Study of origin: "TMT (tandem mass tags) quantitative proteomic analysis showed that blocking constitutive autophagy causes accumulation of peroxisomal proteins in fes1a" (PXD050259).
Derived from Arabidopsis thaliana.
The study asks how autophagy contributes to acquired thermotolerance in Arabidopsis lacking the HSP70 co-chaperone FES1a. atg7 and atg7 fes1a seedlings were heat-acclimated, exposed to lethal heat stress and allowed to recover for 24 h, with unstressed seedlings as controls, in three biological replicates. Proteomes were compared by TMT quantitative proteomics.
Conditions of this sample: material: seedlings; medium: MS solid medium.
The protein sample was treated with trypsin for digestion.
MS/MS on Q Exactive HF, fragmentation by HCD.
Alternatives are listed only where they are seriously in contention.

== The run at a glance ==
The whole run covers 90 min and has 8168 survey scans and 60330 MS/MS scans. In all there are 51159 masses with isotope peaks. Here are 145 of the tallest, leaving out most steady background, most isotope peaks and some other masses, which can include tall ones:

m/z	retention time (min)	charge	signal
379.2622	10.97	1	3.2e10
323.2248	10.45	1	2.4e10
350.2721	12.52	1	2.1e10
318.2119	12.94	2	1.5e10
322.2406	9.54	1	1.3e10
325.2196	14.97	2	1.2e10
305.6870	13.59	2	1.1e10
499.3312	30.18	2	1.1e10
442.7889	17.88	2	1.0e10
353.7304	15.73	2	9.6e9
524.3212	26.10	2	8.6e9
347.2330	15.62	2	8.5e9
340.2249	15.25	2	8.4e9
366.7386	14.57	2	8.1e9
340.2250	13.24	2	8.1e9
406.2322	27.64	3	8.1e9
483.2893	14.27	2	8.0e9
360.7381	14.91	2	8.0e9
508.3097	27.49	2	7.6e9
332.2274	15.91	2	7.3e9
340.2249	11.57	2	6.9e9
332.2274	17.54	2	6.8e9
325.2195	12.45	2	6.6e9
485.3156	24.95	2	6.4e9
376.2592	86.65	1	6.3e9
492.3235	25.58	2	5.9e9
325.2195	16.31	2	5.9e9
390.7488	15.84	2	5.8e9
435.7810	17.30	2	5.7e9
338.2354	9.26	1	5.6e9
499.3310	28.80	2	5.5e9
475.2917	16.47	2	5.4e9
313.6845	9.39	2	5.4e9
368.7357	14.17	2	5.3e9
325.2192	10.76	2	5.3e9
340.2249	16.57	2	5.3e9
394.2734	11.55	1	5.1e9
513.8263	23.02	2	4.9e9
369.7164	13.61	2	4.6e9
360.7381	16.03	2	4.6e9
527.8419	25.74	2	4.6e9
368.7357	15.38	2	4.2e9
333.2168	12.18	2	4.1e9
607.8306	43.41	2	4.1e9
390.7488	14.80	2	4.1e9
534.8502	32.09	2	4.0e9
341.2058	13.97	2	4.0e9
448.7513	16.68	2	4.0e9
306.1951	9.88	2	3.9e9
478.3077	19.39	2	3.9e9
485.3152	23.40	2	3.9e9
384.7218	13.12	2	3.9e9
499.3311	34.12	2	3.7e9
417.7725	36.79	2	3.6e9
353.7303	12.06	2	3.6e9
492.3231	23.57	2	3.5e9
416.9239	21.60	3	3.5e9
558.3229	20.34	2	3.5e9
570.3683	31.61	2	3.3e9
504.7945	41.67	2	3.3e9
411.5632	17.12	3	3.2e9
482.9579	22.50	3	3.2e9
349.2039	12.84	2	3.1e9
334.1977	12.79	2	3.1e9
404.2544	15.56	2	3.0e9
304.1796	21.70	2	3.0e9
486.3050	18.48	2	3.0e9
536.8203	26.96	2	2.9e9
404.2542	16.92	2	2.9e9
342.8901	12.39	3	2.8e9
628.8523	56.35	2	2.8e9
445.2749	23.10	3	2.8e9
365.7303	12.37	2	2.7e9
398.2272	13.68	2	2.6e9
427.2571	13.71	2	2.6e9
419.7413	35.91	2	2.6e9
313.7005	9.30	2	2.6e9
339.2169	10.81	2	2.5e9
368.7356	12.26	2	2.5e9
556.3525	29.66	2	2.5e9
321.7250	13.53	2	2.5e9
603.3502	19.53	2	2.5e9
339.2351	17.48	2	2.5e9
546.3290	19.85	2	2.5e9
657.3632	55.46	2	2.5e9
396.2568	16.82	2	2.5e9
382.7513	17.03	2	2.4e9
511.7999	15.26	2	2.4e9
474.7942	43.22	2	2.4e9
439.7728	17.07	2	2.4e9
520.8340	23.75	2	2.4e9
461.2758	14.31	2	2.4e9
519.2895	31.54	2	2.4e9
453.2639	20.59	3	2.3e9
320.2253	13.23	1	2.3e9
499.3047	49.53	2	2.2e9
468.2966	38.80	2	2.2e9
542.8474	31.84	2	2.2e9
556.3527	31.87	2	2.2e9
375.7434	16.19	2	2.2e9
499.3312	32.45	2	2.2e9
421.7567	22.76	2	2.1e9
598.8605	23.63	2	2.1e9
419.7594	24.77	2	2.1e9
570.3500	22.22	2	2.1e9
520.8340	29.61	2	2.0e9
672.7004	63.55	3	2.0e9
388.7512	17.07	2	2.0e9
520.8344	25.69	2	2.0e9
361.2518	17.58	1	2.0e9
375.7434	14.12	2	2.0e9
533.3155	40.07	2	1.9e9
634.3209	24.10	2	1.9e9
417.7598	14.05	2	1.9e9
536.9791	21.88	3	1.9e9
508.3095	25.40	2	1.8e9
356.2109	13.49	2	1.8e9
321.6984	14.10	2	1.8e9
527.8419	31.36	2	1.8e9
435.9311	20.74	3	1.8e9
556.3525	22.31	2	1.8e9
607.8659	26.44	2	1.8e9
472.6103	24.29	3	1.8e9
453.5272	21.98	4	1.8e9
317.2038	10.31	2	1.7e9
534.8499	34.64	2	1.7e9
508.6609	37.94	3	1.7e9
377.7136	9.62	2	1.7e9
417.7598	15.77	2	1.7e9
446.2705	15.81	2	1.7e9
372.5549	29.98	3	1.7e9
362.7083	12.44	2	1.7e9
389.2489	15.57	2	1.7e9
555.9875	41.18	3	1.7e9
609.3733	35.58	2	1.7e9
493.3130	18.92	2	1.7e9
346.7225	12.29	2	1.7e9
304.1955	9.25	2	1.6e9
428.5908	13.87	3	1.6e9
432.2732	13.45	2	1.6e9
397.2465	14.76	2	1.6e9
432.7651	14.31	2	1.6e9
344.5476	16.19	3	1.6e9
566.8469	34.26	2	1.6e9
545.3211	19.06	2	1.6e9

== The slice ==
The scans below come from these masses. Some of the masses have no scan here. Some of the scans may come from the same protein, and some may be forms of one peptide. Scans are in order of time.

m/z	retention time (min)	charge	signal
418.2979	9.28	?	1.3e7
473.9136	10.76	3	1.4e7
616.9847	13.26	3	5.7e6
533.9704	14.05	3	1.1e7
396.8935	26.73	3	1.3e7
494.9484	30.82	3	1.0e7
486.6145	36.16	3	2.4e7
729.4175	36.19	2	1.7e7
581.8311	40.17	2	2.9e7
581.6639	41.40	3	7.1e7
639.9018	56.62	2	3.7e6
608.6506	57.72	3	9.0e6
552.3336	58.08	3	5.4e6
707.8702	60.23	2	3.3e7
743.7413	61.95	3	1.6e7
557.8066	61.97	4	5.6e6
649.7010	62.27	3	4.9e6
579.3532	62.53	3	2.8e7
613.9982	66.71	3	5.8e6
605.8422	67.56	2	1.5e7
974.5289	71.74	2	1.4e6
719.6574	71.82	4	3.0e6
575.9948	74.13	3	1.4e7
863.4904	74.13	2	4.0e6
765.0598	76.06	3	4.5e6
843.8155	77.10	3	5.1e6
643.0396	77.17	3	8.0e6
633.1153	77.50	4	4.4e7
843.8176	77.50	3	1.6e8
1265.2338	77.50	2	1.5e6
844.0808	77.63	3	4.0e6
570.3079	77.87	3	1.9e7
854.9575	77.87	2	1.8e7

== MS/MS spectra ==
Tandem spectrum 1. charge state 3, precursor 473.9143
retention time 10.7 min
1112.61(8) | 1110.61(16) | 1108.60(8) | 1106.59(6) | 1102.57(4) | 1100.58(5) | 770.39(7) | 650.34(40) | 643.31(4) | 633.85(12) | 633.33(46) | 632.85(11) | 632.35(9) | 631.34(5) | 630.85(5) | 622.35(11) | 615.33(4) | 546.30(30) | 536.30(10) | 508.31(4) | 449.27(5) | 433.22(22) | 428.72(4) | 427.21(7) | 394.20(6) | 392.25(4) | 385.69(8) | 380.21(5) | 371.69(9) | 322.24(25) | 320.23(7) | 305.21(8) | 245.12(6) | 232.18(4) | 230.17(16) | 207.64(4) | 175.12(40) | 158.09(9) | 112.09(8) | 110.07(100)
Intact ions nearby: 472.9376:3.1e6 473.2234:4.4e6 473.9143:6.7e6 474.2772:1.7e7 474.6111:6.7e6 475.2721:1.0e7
Putative IDs:
  [TMTpro]-SGSNHSLGNSR | 99%
Source protein: Alpha,alpha-trehalose-phosphate synthase [UDP-forming] 1 (TPS1, Q9SYM4)
Peak annotations: y1 175.12; y4 433.22; y5 546.30; y6 633.33; y7 770.39; b1 392.25; b2 449.27; b3 536.30; b4 650.34; b5++ 394.20; y1-NH3 158.09; y2-NH3 245.12; b6-H2O++ 428.72; a3 508.31; a4 622.35; imm H 110.07; imm R-NH3 112.09; cleaved tag 305.21

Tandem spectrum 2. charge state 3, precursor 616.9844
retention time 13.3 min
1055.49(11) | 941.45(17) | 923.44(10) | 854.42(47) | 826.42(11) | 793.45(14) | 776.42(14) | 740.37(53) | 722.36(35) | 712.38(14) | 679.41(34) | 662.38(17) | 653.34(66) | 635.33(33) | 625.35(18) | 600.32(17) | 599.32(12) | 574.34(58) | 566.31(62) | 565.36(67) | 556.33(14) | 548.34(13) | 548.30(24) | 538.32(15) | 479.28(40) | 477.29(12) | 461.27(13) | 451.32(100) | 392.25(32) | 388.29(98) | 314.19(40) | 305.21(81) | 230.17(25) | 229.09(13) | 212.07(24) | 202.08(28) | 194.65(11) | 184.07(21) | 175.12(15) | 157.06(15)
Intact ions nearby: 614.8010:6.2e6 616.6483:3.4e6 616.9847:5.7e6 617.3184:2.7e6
Putative IDs:
  [TMTpro]-SSSSSNSNNNNK[TMTpro] as its M+1 isotope | 99%
Source protein: Alpha,alpha-trehalose-phosphate synthase [UDP-forming] 1 (TPS1, Q9SYM4)
Peak annotations: y1 451.32; y2 565.36; y3 679.41; y4 793.45; b1 392.25; b2 479.28; b3 566.31; b4 653.34; b5 740.37; b6 854.42; b7 941.45; b8 1055.49; y2-NH3 548.34; y3-NH3 662.38; y4-NH3 776.42; b2-H2O 461.27; b3-H2O 548.30; b4-H2O 635.33; b5-H2O 722.36; b7-H2O 923.44; a3 538.32; a4 625.35; a5 712.38; a6 826.42; int(SN-H2O) 184.07; int(SN) 202.08; int(NN) 229.09; cleaved tag 305.21

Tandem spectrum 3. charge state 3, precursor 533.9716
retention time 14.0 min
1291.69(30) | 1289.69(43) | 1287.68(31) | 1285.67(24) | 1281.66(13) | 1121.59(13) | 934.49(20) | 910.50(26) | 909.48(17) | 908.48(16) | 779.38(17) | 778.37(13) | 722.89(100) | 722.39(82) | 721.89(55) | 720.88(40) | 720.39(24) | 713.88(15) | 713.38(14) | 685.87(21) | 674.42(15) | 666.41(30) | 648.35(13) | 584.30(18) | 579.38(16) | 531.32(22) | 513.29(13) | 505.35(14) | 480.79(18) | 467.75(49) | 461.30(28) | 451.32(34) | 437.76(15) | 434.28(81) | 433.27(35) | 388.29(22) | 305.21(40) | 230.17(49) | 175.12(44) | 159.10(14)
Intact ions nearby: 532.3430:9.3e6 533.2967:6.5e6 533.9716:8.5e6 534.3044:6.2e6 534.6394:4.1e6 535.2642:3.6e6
Putative IDs:
  [TMTpro]-SRPSSDSGAK[TMTpro] | 90%
Source protein: Alpha,alpha-trehalose-phosphate synthase [UDP-forming] 1 (TPS1, Q9SYM4)
Peak annotations: y1 451.32; y3 579.38; y4 666.41; b6 934.49; b6++ 467.75; b2-NH3 531.32; cleaved tag 305.21

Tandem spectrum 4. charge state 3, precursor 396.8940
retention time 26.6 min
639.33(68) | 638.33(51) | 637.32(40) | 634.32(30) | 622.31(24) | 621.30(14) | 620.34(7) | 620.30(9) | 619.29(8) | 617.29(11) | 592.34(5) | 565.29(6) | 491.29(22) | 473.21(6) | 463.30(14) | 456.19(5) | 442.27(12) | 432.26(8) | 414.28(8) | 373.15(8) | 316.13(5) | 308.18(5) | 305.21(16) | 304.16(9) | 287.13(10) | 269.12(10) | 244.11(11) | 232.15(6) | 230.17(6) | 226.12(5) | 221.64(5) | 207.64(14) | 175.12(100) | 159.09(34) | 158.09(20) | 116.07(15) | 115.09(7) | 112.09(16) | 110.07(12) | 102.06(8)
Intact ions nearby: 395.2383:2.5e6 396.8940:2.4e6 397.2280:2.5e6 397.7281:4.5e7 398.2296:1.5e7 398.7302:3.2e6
Putative IDs:
  [TMTpro]-HLSDLSGR | 95%
Source protein: Cytosolic enolase 3 (ENO3, Q9ZW34)
Peak annotations: y1 175.12; y4 432.26; y6 634.32; b1 442.27; b1++ 221.64; y1-NH3 158.09; y6-NH3 617.29; a1 414.28; imm H 110.07; imm R-NH3 112.09; cleaved tag 305.21

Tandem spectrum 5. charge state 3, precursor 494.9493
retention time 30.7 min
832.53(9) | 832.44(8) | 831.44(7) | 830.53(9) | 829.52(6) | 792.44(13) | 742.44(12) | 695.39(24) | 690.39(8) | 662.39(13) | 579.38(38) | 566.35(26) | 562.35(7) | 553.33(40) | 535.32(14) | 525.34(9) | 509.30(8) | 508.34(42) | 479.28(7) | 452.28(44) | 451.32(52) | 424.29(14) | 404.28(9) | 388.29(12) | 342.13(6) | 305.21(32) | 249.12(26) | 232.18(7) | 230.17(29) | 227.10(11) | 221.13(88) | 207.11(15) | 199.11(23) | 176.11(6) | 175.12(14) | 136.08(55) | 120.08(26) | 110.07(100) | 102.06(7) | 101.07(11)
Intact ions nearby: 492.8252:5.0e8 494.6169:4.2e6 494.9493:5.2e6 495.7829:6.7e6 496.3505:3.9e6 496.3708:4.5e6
Putative IDs:
  [TMTpro]-FTHPEDK[TMTpro] as its M+1 isotope | 99%
Source protein: Acetylornithine aminotransferase, chloroplastic/mitochondrial (WIN1, Q9M8M7)
Peak annotations: y1 451.32; y2 566.35; y3 695.39; y4 792.44; b1 452.28; b2 553.33; b3 690.39; b2-H2O 535.32; a1 424.29; a2 525.34; a3 662.39; int(PE-CO) 199.11; int(PE) 227.10; int(PED) 342.13; imm E 102.06; imm H 110.07; imm F 120.08; cleaved tag 305.21

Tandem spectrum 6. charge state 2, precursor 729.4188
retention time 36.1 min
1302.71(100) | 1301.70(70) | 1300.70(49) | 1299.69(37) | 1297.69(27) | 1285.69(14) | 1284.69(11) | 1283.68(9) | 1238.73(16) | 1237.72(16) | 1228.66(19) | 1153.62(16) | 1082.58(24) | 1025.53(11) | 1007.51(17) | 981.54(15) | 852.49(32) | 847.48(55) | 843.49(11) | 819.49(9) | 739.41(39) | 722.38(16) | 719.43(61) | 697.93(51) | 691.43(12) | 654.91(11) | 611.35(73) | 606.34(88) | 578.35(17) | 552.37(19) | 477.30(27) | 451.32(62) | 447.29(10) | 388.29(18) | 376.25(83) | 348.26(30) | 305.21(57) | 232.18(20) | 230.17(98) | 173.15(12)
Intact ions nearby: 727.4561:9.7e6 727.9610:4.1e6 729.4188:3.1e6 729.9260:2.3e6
Putative IDs:
  [TMTpro]-ATELQC[Carbamidomethyl]K[TMTpro] | 99%
Source protein: Ribonuclease TUDOR 2 (TSN2, Q9FLT0)
Peak annotations: y1 451.32; y2 611.35; y3 739.41; y4 852.49; y5 981.54; y6 1082.58; b1 376.25; b2 477.30; b3 606.34; b4 719.43; b5 847.48; b6 1007.51; y3-NH3 722.38; a1 348.26; a3 578.35; a4 691.43; a5 819.49; cleaved tag 305.21

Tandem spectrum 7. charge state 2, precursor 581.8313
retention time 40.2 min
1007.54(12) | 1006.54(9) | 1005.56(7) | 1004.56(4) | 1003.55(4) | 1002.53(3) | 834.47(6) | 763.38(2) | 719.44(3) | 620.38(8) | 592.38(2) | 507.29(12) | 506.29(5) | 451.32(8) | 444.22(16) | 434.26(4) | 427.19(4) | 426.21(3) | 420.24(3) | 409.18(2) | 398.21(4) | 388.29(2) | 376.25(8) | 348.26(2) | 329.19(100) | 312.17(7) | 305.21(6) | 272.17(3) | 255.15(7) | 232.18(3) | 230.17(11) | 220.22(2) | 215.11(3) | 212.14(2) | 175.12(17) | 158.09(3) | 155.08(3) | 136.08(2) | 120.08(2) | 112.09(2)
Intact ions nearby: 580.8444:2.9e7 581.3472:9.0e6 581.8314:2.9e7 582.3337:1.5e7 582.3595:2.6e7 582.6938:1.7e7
Putative IDs:
  [TMTpro]-AMIVN[Deamidated]GPR | 99%
Source protein: Ribonuclease TUDOR 2 (TSN2, Q9FLT0)
Peak annotations: y1 175.12; y2 272.17; y3 329.19; y4 444.22; b1 376.25; b2 507.29; b3 620.38; b4 719.44; b5 834.47; y1-NH3 158.09; y2-NH3 255.15; y3-NH3 312.17; y4-H2O 426.21; y4-NH3 427.19; a1 348.26; a3 592.38; int(GP) 155.08; imm R-NH3 112.09; cleaved tag 305.21

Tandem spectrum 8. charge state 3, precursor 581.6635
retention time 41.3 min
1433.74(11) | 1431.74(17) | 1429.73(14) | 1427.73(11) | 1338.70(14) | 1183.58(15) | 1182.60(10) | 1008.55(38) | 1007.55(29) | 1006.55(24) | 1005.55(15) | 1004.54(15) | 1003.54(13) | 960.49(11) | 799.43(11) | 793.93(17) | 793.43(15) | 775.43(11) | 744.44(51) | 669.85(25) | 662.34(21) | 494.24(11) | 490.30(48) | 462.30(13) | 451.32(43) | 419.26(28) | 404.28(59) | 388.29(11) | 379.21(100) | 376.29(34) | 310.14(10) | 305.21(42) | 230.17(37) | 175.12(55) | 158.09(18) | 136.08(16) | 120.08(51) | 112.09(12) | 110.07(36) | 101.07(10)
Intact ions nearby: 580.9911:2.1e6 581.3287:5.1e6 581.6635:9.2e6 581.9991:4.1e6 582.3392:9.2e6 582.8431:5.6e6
Putative IDs:
  [TMTpro]-VPGK[TMTpro]EEDFGR as its M+1 isotope | 75%
  something unlisted | 25%
Source protein: Ribonuclease TUDOR 2 (TSN2, Q9FLT0), if the peptide is right
Peak annotations: y1 175.12; y3 379.21; y4 494.24; y9 1338.70; y9++ 669.85; b1 404.28; y1-NH3 158.09; b9-H2O++ 775.43; a1 376.29; int(PGK[TMTpro]EED) 960.49; imm R-NH3 112.09; imm F 120.08; cleaved tag 305.21

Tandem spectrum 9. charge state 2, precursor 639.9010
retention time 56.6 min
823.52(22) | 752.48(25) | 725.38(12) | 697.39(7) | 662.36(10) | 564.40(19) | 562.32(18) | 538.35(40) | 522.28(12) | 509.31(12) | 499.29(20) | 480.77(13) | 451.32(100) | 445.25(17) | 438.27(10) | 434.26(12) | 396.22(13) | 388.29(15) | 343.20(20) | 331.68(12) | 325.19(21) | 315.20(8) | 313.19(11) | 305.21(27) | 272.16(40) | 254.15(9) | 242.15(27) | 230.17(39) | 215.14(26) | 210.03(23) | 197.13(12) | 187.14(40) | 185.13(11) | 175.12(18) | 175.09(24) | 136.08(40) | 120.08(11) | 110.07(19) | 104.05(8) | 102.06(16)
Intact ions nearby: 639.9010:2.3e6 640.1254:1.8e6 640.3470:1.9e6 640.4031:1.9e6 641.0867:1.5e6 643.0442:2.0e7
Putative IDs:
  TLGALALTSK[TMTpro] | 99%
Source protein: Acetylornithine aminotransferase, chloroplastic/mitochondrial (WIN1, Q9M8M7)
Peak annotations: y1 451.32; y2 538.35; y4 752.48; y5 823.52; b2 215.14; b3 272.16; b4 343.20; b2-H2O 197.13; b3-H2O 254.15; b4-H2O 325.19; b5-H2O 438.27; b6-H2O 509.31; a2 187.14; a4 315.20; int(AL) 185.13; int(LGA) 242.15; int(GALA) 313.19; cleaved tag 305.21

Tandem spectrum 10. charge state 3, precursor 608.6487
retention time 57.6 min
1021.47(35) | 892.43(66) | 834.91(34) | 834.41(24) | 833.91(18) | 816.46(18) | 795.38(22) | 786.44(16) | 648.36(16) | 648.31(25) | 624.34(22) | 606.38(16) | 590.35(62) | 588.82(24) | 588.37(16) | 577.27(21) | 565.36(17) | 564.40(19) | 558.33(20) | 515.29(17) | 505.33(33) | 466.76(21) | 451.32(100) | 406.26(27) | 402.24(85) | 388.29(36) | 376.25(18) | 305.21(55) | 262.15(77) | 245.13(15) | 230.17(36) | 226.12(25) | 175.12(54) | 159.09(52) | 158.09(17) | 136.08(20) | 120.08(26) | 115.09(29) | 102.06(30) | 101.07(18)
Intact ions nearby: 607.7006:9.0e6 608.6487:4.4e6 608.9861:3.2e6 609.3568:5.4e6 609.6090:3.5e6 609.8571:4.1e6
Putative IDs:
  [TMTpro]-RGGIDEPFAWESR | 99%
Source protein: Ribonuclease TUDOR 2 (TSN2, Q9FLT0)
Peak annotations: y1 175.12; y2 262.15; y4 577.27; y5 648.31; y6 795.38; y7 892.43; y8 1021.47; b5++ 402.24; b6++ 466.76; b7++ 515.29; b8++ 588.82; b9++ 624.34; y1-NH3 158.09; y2-NH3 245.13; b3-NH3 558.33; b5-NH3 786.44; imm E 102.06; imm F 120.08; imm W 159.09; cleaved tag 305.21

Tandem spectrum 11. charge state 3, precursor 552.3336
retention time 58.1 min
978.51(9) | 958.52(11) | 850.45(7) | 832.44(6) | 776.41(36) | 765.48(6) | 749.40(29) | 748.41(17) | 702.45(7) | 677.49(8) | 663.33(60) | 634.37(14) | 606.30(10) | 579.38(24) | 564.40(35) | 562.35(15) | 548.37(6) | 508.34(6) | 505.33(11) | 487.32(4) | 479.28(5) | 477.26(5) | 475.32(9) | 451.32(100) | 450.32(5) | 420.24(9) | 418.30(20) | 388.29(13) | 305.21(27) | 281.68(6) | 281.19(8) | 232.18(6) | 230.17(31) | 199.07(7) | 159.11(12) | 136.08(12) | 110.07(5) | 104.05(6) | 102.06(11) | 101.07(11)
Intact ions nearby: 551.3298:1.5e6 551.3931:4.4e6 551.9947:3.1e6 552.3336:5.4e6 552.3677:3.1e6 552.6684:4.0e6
Putative IDs:
  [TMTpro]-LSEDTQIIK[TMTpro] | 99%
Source protein: ABC transporter B family member 27 (ABCB27, Q0WML0)
Peak annotations: y1 451.32; y2 564.40; y3 677.49; b1 418.30; b2 505.33; b3 634.37; b4 749.40; b5 850.45; b6 978.51; b2-H2O 487.32; b5-H2O 832.44; imm Q 101.07; imm E 102.06; cleaved tag 305.21

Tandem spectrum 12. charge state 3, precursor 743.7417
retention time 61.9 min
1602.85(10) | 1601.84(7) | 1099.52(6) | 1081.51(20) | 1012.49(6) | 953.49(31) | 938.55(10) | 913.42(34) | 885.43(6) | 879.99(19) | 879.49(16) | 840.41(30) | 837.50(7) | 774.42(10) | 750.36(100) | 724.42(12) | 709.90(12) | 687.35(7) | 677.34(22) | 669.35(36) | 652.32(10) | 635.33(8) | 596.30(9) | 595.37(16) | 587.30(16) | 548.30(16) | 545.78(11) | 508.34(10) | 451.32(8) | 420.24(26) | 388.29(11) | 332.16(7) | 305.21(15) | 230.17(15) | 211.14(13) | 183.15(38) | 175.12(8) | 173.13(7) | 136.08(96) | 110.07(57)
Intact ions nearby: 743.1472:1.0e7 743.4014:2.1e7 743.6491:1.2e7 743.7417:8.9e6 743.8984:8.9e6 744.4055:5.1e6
Putative IDs:
  [TMTpro]-DAGEYLHTVTLESGK[TMTpro] as its M+1 isotope | 99%
Source protein: Ribonuclease TUDOR 2 (TSN2, Q9FLT0)
Peak annotations: y1 451.32; y2 508.34; y3 595.37; y4 724.42; y5 837.50; y6 938.55; b1 420.24; b3 548.30; b4 677.34; b5 840.41; b6 953.49; b7++ 545.78; b8++ 596.30; b8-H2O++ 587.30; b10-H2O++ 687.35; imm H 110.07; imm Y 136.08; cleaved tag 305.21

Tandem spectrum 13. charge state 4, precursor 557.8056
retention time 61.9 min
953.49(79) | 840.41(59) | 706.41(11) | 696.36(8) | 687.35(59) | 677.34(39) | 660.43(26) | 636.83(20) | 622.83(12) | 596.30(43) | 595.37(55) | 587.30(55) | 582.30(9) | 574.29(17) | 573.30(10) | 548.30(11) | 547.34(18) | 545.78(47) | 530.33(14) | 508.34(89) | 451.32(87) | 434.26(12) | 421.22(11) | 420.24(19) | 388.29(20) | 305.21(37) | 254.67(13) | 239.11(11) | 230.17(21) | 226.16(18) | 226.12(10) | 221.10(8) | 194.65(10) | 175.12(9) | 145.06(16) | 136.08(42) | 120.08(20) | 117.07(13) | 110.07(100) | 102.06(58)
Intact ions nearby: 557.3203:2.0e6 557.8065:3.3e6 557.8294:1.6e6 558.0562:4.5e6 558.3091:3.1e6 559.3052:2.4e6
Putative IDs:
  [TMTpro]-DAGEYLHTVTLESGK[TMTpro] | 99%
Source protein: Ribonuclease TUDOR 2 (TSN2, Q9FLT0)
Peak annotations: y1 451.32; y1++ 226.16; y2 508.34; y2++ 254.67; y3 595.37; b1 420.24; b3 548.30; b4 677.34; b5 840.41; b6 953.49; b7++ 545.78; b8++ 596.30; b10++ 696.36; y4-H2O 706.41; b8-H2O++ 587.30; b9-H2O++ 636.83; b10-H2O++ 687.35; int(SG-CO) 117.07; int(SG) 145.06; int(HT-H2O) 221.10; int(HT) 239.11; imm E 102.06; imm H 110.07; imm Y 136.08; cleaved tag 305.21

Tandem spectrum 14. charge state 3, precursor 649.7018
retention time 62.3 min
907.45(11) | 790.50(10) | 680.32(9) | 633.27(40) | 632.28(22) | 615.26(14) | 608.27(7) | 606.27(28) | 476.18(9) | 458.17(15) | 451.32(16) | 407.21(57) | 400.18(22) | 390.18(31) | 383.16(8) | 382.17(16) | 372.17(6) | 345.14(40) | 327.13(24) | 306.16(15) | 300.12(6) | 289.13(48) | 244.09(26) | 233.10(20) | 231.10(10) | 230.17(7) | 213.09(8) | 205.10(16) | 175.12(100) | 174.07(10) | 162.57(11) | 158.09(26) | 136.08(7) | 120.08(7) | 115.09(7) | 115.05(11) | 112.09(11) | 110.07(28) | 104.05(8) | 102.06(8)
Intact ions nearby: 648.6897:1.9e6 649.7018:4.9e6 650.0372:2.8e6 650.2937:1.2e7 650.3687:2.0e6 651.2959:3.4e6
Putative IDs:
  [TMTpro]-EMDLNLHPELK[TMTpro] | 90%
Source protein: Alpha,alpha-trehalose-phosphate synthase [UDP-forming] 1 (TPS1, Q9SYM4)
Peak annotations: y1 451.32; y4 790.50; b3 680.32; b5 907.45; imm E 102.06; imm M 104.05; imm H 110.07

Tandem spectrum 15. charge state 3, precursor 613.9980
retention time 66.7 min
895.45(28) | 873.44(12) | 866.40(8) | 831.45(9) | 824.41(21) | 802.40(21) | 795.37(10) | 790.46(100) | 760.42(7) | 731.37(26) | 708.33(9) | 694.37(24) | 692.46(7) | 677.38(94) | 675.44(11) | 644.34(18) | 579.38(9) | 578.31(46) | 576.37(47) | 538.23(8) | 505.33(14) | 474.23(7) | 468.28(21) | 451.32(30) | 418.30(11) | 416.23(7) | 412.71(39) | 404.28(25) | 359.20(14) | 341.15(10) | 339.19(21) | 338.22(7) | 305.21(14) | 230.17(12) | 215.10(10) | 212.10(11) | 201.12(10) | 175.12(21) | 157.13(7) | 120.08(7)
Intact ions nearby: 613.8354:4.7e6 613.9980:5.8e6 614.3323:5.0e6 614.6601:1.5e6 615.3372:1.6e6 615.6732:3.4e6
Putative IDs:
  [TMTpro]-VTAVDLAASGIDM[Oxidation]TR | 99%
Source protein: Methylesterase 3 (MES3, O80477)
Peak annotations: y1 175.12; y3++ 212.10; y4 538.23; y6 708.33; y7 795.37; y8 866.40; b1 404.28; b2 505.33; b3 576.37; b4 675.44; b5 790.46; y3-CH4SO 359.20; y4-CH4SO 474.23; y6-CH4SO 644.34; y7-CH4SO 731.37; y8-CH4SO 802.40; y9-CH4SO 873.44; cleaved tag 305.21

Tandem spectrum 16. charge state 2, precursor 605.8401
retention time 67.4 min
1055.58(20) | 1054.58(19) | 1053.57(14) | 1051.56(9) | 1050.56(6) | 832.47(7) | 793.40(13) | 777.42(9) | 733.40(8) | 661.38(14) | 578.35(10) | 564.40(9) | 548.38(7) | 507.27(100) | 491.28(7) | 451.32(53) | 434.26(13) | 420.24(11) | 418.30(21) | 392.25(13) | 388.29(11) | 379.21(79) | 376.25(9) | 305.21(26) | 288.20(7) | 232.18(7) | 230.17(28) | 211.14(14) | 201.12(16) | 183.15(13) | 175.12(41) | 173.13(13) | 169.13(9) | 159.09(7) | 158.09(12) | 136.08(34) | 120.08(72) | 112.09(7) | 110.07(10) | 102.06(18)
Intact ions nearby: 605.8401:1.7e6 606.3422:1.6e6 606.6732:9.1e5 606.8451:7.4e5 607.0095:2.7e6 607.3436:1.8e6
Putative IDs:
  [TMTpro]-EGILDGFR | 90%
Source protein: F28K20.9 protein (F28K20.9, Q9SA09)
Peak annotations: y1 175.12; y3 379.21; y7 777.42; b1 434.26; b2 491.28; b5 832.47; y1-NH3 158.09; imm E 102.06; imm R-NH3 112.09; imm F 120.08; cleaved tag 305.21

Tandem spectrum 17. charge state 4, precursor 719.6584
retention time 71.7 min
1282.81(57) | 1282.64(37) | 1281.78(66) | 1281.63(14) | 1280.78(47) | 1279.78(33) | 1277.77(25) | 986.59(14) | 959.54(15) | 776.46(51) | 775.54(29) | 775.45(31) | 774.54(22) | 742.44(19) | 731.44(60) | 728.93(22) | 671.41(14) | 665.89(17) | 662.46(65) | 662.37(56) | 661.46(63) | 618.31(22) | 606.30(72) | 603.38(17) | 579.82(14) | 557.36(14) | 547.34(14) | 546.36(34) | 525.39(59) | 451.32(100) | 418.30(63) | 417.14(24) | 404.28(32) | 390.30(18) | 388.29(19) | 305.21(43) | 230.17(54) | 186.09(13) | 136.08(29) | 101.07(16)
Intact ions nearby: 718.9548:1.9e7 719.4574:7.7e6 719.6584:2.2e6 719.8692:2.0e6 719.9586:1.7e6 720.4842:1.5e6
Putative IDs:
  [TMTpro]-LQGQIDQAM[Oxidation]IDLDK[TMTpro]TEK[TMTpro] as its M+1 isotope | 99%
Source protein: Cytosolic enolase 3 (ENO3, Q9ZW34)
Peak annotations: y1 451.32; y4++ 557.36; y6++ 671.41; y7++ 728.93; b1 418.30; b2 546.36; b3 603.38; b4 731.44; b6 959.54; a1 390.30; imm Q 101.07; cleaved tag 305.21

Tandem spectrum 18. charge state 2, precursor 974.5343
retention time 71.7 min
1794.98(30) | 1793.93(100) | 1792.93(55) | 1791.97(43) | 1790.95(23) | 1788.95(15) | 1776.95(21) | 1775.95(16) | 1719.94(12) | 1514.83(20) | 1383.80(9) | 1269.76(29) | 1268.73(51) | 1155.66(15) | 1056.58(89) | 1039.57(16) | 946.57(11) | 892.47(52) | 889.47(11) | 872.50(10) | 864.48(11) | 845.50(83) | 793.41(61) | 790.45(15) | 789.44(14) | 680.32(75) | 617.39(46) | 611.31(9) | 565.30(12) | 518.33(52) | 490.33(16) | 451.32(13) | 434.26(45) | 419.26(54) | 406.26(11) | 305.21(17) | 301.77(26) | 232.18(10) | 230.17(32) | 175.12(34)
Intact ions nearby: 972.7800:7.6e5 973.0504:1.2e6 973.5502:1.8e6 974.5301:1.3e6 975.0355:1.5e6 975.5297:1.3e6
Putative IDs:
  [TMTpro]-EMDLVPSGQQLSLAR | 90%
Peak annotations: y1 175.12; y8 872.50; y10 1056.58; y11 1155.66; y12 1268.73; b1 434.26; b2 565.30; b3 680.32; b4 793.41; b5 892.47; a1 406.26; a5 864.48; cleaved tag 305.21

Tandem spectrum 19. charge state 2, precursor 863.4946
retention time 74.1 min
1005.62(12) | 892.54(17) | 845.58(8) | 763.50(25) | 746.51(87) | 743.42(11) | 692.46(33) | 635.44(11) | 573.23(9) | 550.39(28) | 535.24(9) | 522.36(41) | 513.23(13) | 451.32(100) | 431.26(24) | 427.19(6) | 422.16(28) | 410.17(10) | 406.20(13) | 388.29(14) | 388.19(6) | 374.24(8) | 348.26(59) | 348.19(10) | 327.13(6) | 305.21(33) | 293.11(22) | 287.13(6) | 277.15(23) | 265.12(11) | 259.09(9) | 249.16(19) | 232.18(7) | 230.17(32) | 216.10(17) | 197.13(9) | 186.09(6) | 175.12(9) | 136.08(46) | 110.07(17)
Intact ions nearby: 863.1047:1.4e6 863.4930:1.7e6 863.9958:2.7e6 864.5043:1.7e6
Putative IDs:
  TNAGTYLLEAGLAK[TMTpro] | 99%
Source protein: Ribonuclease TUDOR 2 (TSN2, Q9FLT0)
Peak annotations: y1 451.32; y2 522.36; y3 635.44; y4 692.46; y5 763.50; y6 892.54; y7 1005.62; b2 216.10; b3 287.13; b4-NH3 327.13; b5-H2O 427.19; imm Y 136.08; cleaved tag 305.21

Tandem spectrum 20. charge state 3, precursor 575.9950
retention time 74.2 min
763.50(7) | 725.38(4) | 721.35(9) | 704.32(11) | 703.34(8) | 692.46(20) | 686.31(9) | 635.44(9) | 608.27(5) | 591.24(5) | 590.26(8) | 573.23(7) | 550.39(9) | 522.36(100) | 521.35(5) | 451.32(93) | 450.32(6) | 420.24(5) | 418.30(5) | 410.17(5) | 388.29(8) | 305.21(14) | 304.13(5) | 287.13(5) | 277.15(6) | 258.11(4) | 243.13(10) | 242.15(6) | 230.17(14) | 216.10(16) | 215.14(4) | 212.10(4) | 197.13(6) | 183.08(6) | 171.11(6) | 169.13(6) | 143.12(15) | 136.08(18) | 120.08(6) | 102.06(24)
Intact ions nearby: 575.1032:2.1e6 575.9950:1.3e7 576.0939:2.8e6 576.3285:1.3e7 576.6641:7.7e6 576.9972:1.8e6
The same neutral mass as scan 19, at another charge and at about the same time. Recurring here: that scan's b2, b3, y1, y2, y3, y4 and y5.
Putative IDs:
  TNAGTYLLEAGLAK[TMTpro] | 99%
Source protein: Ribonuclease TUDOR 2 (TSN2, Q9FLT0)
Peak annotations: y1 451.32; y2 522.36; y3 635.44; y4 692.46; y5 763.50; b2 216.10; b3 287.13; b6 608.27; b7 721.35; b6-H2O 590.26; b6-NH3 591.24; b7-H2O 703.34; b7-NH3 704.32; int(GL-CO) 143.12; int(GL) 171.11; int(LE-CO) 215.14; int(AGL) 242.15; int(LE) 243.13; int(EAG) 258.11; int(YL) 277.15; imm E 102.06; imm Y 136.08; cleaved tag 305.21

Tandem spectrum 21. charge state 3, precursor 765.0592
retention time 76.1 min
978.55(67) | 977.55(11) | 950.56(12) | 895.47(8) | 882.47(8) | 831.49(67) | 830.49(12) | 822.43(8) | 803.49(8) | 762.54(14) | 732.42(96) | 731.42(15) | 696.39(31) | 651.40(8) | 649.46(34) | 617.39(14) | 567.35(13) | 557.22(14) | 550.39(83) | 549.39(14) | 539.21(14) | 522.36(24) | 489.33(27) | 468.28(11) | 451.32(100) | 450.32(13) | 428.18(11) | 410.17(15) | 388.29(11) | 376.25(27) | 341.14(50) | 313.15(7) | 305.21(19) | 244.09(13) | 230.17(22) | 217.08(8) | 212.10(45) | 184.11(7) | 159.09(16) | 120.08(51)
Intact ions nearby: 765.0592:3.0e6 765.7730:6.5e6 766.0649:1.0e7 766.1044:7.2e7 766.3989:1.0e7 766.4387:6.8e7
Putative IDs:
  [TMTpro]-YVEWSANMLDEEAK[TMTpro] | 99%
Source protein: Ribonuclease TUDOR 2 (TSN2, Q9FLT0)
Peak annotations: y1 451.32; y2 522.36; y3 651.40; y5 895.47; b1 468.28; b2 567.35; b3 696.39; b4 882.47; imm W 159.09; cleaved tag 305.21

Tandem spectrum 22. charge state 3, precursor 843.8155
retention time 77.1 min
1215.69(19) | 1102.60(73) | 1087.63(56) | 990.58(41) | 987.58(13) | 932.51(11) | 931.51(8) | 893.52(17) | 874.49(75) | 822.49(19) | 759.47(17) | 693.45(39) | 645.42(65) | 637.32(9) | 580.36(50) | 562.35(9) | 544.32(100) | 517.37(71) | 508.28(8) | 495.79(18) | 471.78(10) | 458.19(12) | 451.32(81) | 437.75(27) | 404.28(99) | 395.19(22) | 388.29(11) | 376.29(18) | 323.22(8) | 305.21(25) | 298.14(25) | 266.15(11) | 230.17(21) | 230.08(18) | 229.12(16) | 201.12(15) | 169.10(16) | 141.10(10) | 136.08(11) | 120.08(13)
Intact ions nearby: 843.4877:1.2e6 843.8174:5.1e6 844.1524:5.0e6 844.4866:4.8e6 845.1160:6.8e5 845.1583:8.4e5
Putative IDs:
  [TMTpro]-VLQNDIDLLNPPAELEK[TMTpro] | 99%
Source protein: Small ribosomal subunit protein eS27z (RPS27A, O64650) (or a close relative)
Peak annotations: y1 451.32; y2 580.36; y3 693.45; y4 822.49; y5 893.52; y6 990.58; y6++ 495.79; y7 1087.63; y7++ 544.32; b1 404.28; b2 517.37; b3 645.42; b4 759.47; b5 874.49; b6 987.58; b7 1102.60; b8 1215.69; y2-H2O 562.35; a1 376.29; int(PA-CO) 141.10; int(PA) 169.10; int(DI-CO) 201.12; int(DI) 229.12; int(ND) 230.08; int(PPA) 266.15; int(PAE) 298.14; int(PPAE) 395.19; int(NDID) 458.19; int(PPAEL) 508.28; int(PPAELE) 637.32; cleaved tag 305.21

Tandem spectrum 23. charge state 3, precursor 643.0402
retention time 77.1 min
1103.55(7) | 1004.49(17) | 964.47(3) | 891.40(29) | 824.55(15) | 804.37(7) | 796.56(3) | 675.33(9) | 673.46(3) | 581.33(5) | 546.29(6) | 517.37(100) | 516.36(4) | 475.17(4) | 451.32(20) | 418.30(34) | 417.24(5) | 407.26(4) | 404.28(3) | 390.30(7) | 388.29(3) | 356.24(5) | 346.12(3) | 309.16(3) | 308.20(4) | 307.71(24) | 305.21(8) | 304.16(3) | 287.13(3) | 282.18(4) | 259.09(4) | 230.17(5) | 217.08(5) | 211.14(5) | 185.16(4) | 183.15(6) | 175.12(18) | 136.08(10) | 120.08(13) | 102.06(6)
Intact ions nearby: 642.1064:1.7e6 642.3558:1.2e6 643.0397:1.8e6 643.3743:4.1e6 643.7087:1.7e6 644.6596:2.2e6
Putative IDs:
  [TMTpro]-IVPPLVISEEEIER | 99%
Source protein: Acetylornithine aminotransferase, chloroplastic/mitochondrial (WIN1, Q9M8M7)
Peak annotations: y1 175.12; y2 304.16; y3 417.24; y4 546.29; y5 675.33; y6 804.37; y7 891.40; y8 1004.49; y9 1103.55; b1 418.30; b2 517.37; b5 824.55; y2-NH3 287.13; a1 390.30; a5 796.56; int(PL-CO) 183.15; int(PL) 211.14; int(SE) 217.08; int(EE) 259.09; int(PPL) 308.20; int(SEE) 346.12; int(VPPL) 407.26; int(SEEE) 475.17; imm E 102.06; cleaved tag 305.21

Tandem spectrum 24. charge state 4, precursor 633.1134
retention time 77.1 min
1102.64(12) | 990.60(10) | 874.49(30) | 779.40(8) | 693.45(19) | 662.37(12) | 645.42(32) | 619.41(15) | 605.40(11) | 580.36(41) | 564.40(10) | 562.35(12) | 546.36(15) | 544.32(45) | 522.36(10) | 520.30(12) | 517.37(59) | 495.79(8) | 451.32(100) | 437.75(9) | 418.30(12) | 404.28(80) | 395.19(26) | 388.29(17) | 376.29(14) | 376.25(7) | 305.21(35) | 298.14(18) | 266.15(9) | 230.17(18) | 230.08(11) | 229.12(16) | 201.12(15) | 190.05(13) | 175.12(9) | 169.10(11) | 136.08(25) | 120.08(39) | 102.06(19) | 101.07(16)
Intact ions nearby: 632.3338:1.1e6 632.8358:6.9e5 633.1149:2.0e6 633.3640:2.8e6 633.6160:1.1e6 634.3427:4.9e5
The same neutral mass as scan 22, in a different charge state and at about the same time. Shared peaks include that scan's b2, b3, b5, y1, y2, y3, y6++ and y7++.
Putative IDs:
  [TMTpro]-VLQNDIDLLNPPAELEK[TMTpro] | 99%
Source protein: Small ribosomal subunit protein eS27z (RPS27A, O64650) (or a close relative)
Peak annotations: y1 451.32; y2 580.36; y3 693.45; y6++ 495.79; y7++ 544.32; b1 404.28; b2 517.37; b3 645.42; b5 874.49; y2-H2O 562.35; a1 376.29; int(PA) 169.10; int(DI-CO) 201.12; int(DI) 229.12; int(ND) 230.08; int(PPA) 266.15; int(PAE) 298.14; int(PPAE) 395.19; imm Q 101.07; imm E 102.06; cleaved tag 305.21

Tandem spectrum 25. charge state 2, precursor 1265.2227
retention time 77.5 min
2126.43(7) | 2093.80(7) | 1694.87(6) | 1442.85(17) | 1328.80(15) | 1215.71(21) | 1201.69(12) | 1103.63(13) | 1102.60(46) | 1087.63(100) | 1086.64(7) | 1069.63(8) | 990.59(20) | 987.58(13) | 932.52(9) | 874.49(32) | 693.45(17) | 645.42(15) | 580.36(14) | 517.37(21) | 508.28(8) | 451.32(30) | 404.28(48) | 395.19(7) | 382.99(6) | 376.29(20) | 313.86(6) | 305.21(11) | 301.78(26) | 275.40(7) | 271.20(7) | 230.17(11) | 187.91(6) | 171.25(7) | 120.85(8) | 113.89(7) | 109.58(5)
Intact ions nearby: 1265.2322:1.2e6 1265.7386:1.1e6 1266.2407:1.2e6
The same neutral mass as scan 22, in a different charge state and at about the same time. Shared peaks include scan 22's b3, b5, b6, b7, y1, y2, y3 and y7.
Putative IDs:
  [TMTpro]-VLQNDIDLLNPPAELEK[TMTpro] | 99%
Source protein: Small ribosomal subunit protein eS27z (RPS27A, O64650) (or a close relative)
Peak annotations: y1 451.32; y2 580.36; y3 693.45; y7 1087.63; b1 404.28; b2 517.37; b3 645.42; b5 874.49; b6 987.58; b7 1102.60; a1 376.29; int(PPAE) 395.19; int(PPAEL) 508.28; cleaved tag 305.21

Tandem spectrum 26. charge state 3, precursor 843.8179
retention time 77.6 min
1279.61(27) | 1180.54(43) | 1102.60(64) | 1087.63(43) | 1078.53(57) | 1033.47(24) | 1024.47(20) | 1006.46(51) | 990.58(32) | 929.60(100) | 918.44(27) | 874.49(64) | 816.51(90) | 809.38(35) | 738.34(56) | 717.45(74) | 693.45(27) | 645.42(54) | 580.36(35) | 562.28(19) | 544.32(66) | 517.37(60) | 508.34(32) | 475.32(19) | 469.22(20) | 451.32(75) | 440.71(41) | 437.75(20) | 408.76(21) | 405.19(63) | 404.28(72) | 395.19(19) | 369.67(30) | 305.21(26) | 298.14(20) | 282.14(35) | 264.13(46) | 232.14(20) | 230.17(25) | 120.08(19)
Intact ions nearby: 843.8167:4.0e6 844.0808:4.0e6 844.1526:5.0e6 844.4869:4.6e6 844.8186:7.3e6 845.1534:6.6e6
Same neutral mass as scan 25, in a different charge state and at about the same time. Shared peaks include that scan's b2, b3, b5, b7, y1, y2, y3 and y7.
Putative IDs:
  [TMTpro]-VLQNDIDLLNPPAELEK[TMTpro] | 99%
Source protein: Small ribosomal subunit protein eS27z (RPS27A, O64650) (or a close relative)
Peak annotations: y1 451.32; y2 580.36; y3 693.45; y6 990.58; y7 1087.63; y7++ 544.32; b1 404.28; b2 517.37; b3 645.42; b5 874.49; b7 1102.60; int(PAE) 298.14; int(PPAE) 395.19; cleaved tag 305.21

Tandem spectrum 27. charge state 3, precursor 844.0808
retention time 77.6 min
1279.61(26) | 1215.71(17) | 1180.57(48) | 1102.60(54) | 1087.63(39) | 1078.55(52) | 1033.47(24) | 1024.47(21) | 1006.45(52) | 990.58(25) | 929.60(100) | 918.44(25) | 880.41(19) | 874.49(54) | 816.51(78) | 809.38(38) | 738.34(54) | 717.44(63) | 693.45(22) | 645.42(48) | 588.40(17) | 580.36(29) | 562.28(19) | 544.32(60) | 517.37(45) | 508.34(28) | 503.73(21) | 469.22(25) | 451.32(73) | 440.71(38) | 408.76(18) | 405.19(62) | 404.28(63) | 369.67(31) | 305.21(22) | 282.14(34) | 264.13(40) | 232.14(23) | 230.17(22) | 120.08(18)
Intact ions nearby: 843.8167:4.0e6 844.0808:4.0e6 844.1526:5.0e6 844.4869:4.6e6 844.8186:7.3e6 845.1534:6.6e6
Putative IDs:
  [TMTpro]-SAC[Carbamidomethyl]DAAGSLLVFDEVQC[Carbamidomethyl]GLGR as its M+1 isotope | 90%
Source protein: Acetylornithine aminotransferase, chloroplastic/mitochondrial (WIN1, Q9M8M7)
Peak annotations: y2 232.14; y5 562.28; y8 918.44; y9 1033.47; y11 1279.61; b4 738.34; b5 809.38; b6 880.41; b8 1024.47; b8-H2O 1006.45; imm F 120.08; cleaved tag 305.21

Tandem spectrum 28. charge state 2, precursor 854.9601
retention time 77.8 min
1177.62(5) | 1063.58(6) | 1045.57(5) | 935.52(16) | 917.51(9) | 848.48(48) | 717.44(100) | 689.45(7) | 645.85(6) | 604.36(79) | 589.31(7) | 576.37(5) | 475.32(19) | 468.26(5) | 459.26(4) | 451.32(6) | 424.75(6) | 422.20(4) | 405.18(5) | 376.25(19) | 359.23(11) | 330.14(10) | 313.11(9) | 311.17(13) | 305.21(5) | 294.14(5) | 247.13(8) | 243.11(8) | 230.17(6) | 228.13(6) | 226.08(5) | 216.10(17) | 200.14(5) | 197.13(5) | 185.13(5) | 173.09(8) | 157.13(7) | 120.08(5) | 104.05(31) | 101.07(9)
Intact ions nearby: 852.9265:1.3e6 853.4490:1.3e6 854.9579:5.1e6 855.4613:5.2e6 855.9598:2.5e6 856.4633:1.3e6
Putative IDs:
  [TMTpro]-AVEIMSQNLTALD | 99%
Source protein: Acetylornithine aminotransferase, chloroplastic/mitochondrial (WIN1, Q9M8M7)
Peak annotations: y2 247.13; b1 376.25; b2 475.32; b3 604.36; b4 717.44; b5 848.48; b6 935.52; b7 1063.58; b8 1177.62; b6-H2O 917.51; b7-H2O 1045.57; a3 576.37; a4 689.45; int(AL-CO) 157.13; int(TA) 173.09; int(AL) 185.13; int(NL-CO) 200.14; int(SQ) 216.10; int(NL) 228.13; int(QN) 243.11; int(SQN) 330.14; imm Q 101.07; imm M 104.05; cleaved tag 305.21

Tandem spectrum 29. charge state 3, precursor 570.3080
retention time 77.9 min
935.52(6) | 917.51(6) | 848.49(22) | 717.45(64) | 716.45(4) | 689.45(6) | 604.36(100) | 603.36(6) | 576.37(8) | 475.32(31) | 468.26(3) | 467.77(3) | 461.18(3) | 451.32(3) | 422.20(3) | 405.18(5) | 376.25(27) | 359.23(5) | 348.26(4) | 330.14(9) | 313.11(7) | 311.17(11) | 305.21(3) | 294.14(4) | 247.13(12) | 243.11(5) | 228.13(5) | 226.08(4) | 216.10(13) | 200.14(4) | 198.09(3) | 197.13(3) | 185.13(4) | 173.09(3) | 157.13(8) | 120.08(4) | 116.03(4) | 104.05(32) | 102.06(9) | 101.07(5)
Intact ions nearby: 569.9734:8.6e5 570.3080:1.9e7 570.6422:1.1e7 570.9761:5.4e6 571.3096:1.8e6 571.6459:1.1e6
The same neutral mass as scan 28, at another charge and at about the same time. Shared peaks include scan 28's b1, b2, b3, b4, b5, b6 and y2.
Putative IDs:
  [TMTpro]-AVEIMSQNLTALD | 99%
Source protein: Acetylornithine aminotransferase, chloroplastic/mitochondrial (WIN1, Q9M8M7)
Peak annotations: y2 247.13; b1 376.25; b2 475.32; b3 604.36; b4 717.45; b5 848.49; b6 935.52; y1-H2O 116.03; b6-H2O 917.51; a1 348.26; a3 576.37; a4 689.45; int(AL-CO) 157.13; int(TA) 173.09; int(AL) 185.13; int(SQ-H2O) 198.09; int(NL-CO) 200.14; int(SQ) 216.10; int(NL) 228.13; int(QN) 243.11; int(SQN) 330.14; int(MSQN) 461.18; imm Q 101.07; imm E 102.06; imm M 104.05; cleaved tag 305.21

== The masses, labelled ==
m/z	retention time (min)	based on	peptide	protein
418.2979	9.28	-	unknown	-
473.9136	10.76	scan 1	[TMTpro]-SGSNHSLGNSR	TPS1
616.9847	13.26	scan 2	[TMTpro]-SSSSSNSNNNNK[TMTpro] as its M+1 isotope	TPS1
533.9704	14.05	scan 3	[TMTpro]-SRPSSDSGAK[TMTpro]	TPS1
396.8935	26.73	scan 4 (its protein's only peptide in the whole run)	[TMTpro]-HLSDLSGR	ENO3 (rests on one peptide)
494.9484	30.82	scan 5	[TMTpro]-FTHPEDK[TMTpro] as its M+1 isotope	WIN1
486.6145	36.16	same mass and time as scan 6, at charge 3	[TMTpro]-ATELQC[Carbamidomethyl]K[TMTpro]	TSN2
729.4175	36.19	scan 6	[TMTpro]-ATELQC[Carbamidomethyl]K[TMTpro]	TSN2
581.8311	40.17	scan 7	[TMTpro]-AMIVN[Deamidated]GPR	TSN2
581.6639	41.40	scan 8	[TMTpro]-VPGK[TMTpro]EEDFGR as its M+1 isotope (uncertain)	TSN2, if the peptide is right
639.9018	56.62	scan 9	TLGALALTSK[TMTpro]	WIN1
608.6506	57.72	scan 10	[TMTpro]-RGGIDEPFAWESR	TSN2
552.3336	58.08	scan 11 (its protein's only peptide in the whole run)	[TMTpro]-LSEDTQIIK[TMTpro]	ABCB27 (rests on one peptide)
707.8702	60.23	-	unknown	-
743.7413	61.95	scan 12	[TMTpro]-DAGEYLHTVTLESGK[TMTpro] as its M+1 isotope	TSN2
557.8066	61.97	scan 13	[TMTpro]-DAGEYLHTVTLESGK[TMTpro]	TSN2
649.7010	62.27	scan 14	[TMTpro]-EMDLNLHPELK[TMTpro]	TPS1
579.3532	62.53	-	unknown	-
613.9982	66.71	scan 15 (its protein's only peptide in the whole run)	[TMTpro]-VTAVDLAASGIDM[Oxidation]TR	MES3 (rests on one peptide)
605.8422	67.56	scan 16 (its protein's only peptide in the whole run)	[TMTpro]-EGILDGFR	F28K20.9 (rests on one peptide)
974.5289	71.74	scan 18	[TMTpro]-EMDLVPSGQQLSLAR	-
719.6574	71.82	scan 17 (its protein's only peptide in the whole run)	[TMTpro]-LQGQIDQAM[Oxidation]IDLDK[TMTpro]TEK[TMTpro] as its M+1 isotope	ENO3 (rests on one peptide)
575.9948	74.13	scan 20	TNAGTYLLEAGLAK[TMTpro]	TSN2
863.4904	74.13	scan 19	TNAGTYLLEAGLAK[TMTpro]	TSN2
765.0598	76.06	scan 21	[TMTpro]-YVEWSANMLDEEAK[TMTpro]	TSN2
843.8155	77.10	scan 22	[TMTpro]-VLQNDIDLLNPPAELEK[TMTpro]	RPS27A (or a close relative)
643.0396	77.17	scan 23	[TMTpro]-IVPPLVISEEEIER	WIN1
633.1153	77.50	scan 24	[TMTpro]-VLQNDIDLLNPPAELEK[TMTpro]	RPS27A (or a close relative)
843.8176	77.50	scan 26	[TMTpro]-VLQNDIDLLNPPAELEK[TMTpro]	RPS27A (or a close relative)
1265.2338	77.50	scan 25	[TMTpro]-VLQNDIDLLNPPAELEK[TMTpro]	RPS27A (or a close relative)
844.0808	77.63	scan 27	[TMTpro]-SAC[Carbamidomethyl]DAAGSLLVFDEVQC[Carbamidomethyl]GLGR as its M+1 isotope	WIN1
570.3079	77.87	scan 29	[TMTpro]-AVEIMSQNLTALD	WIN1
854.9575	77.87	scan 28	[TMTpro]-AVEIMSQNLTALD	WIN1

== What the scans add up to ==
- Scans 1, 2, 3 and 14: 4 peptides of Alpha,alpha-trehalose-phosphate synthase [UDP-forming] 1 (TPS1, Q9SYM4). These scans cover residues 616-626, 822-831, 854-865 and 877-887 of its 942 residues.
- Scans 4 and 17: 2 peptides of Cytosolic enolase 3 (ENO3, Q9ZW34). These scans cover residues 128-144 and 175-182 of its 475 residues.
- Scans 5, 9, 23, 27, 28 and 29: 5 peptides of Acetylornithine aminotransferase, chloroplastic/mitochondrial (WIN1, Q9M8M7). These scans cover residues 177-183, 200-209, 270-290 and 431-457 of its 457 residues.
- Scans 6, 7, 10, 12, 13, 19, 20 and 21: 6 peptides of Ribonuclease TUDOR 2 (TSN2, Q9FLT0). These scans cover residues 56-68, 335-348, 353-359, 665-678, 798-805 and 867-881 of its 985 residues. Scan 8 may belong here too.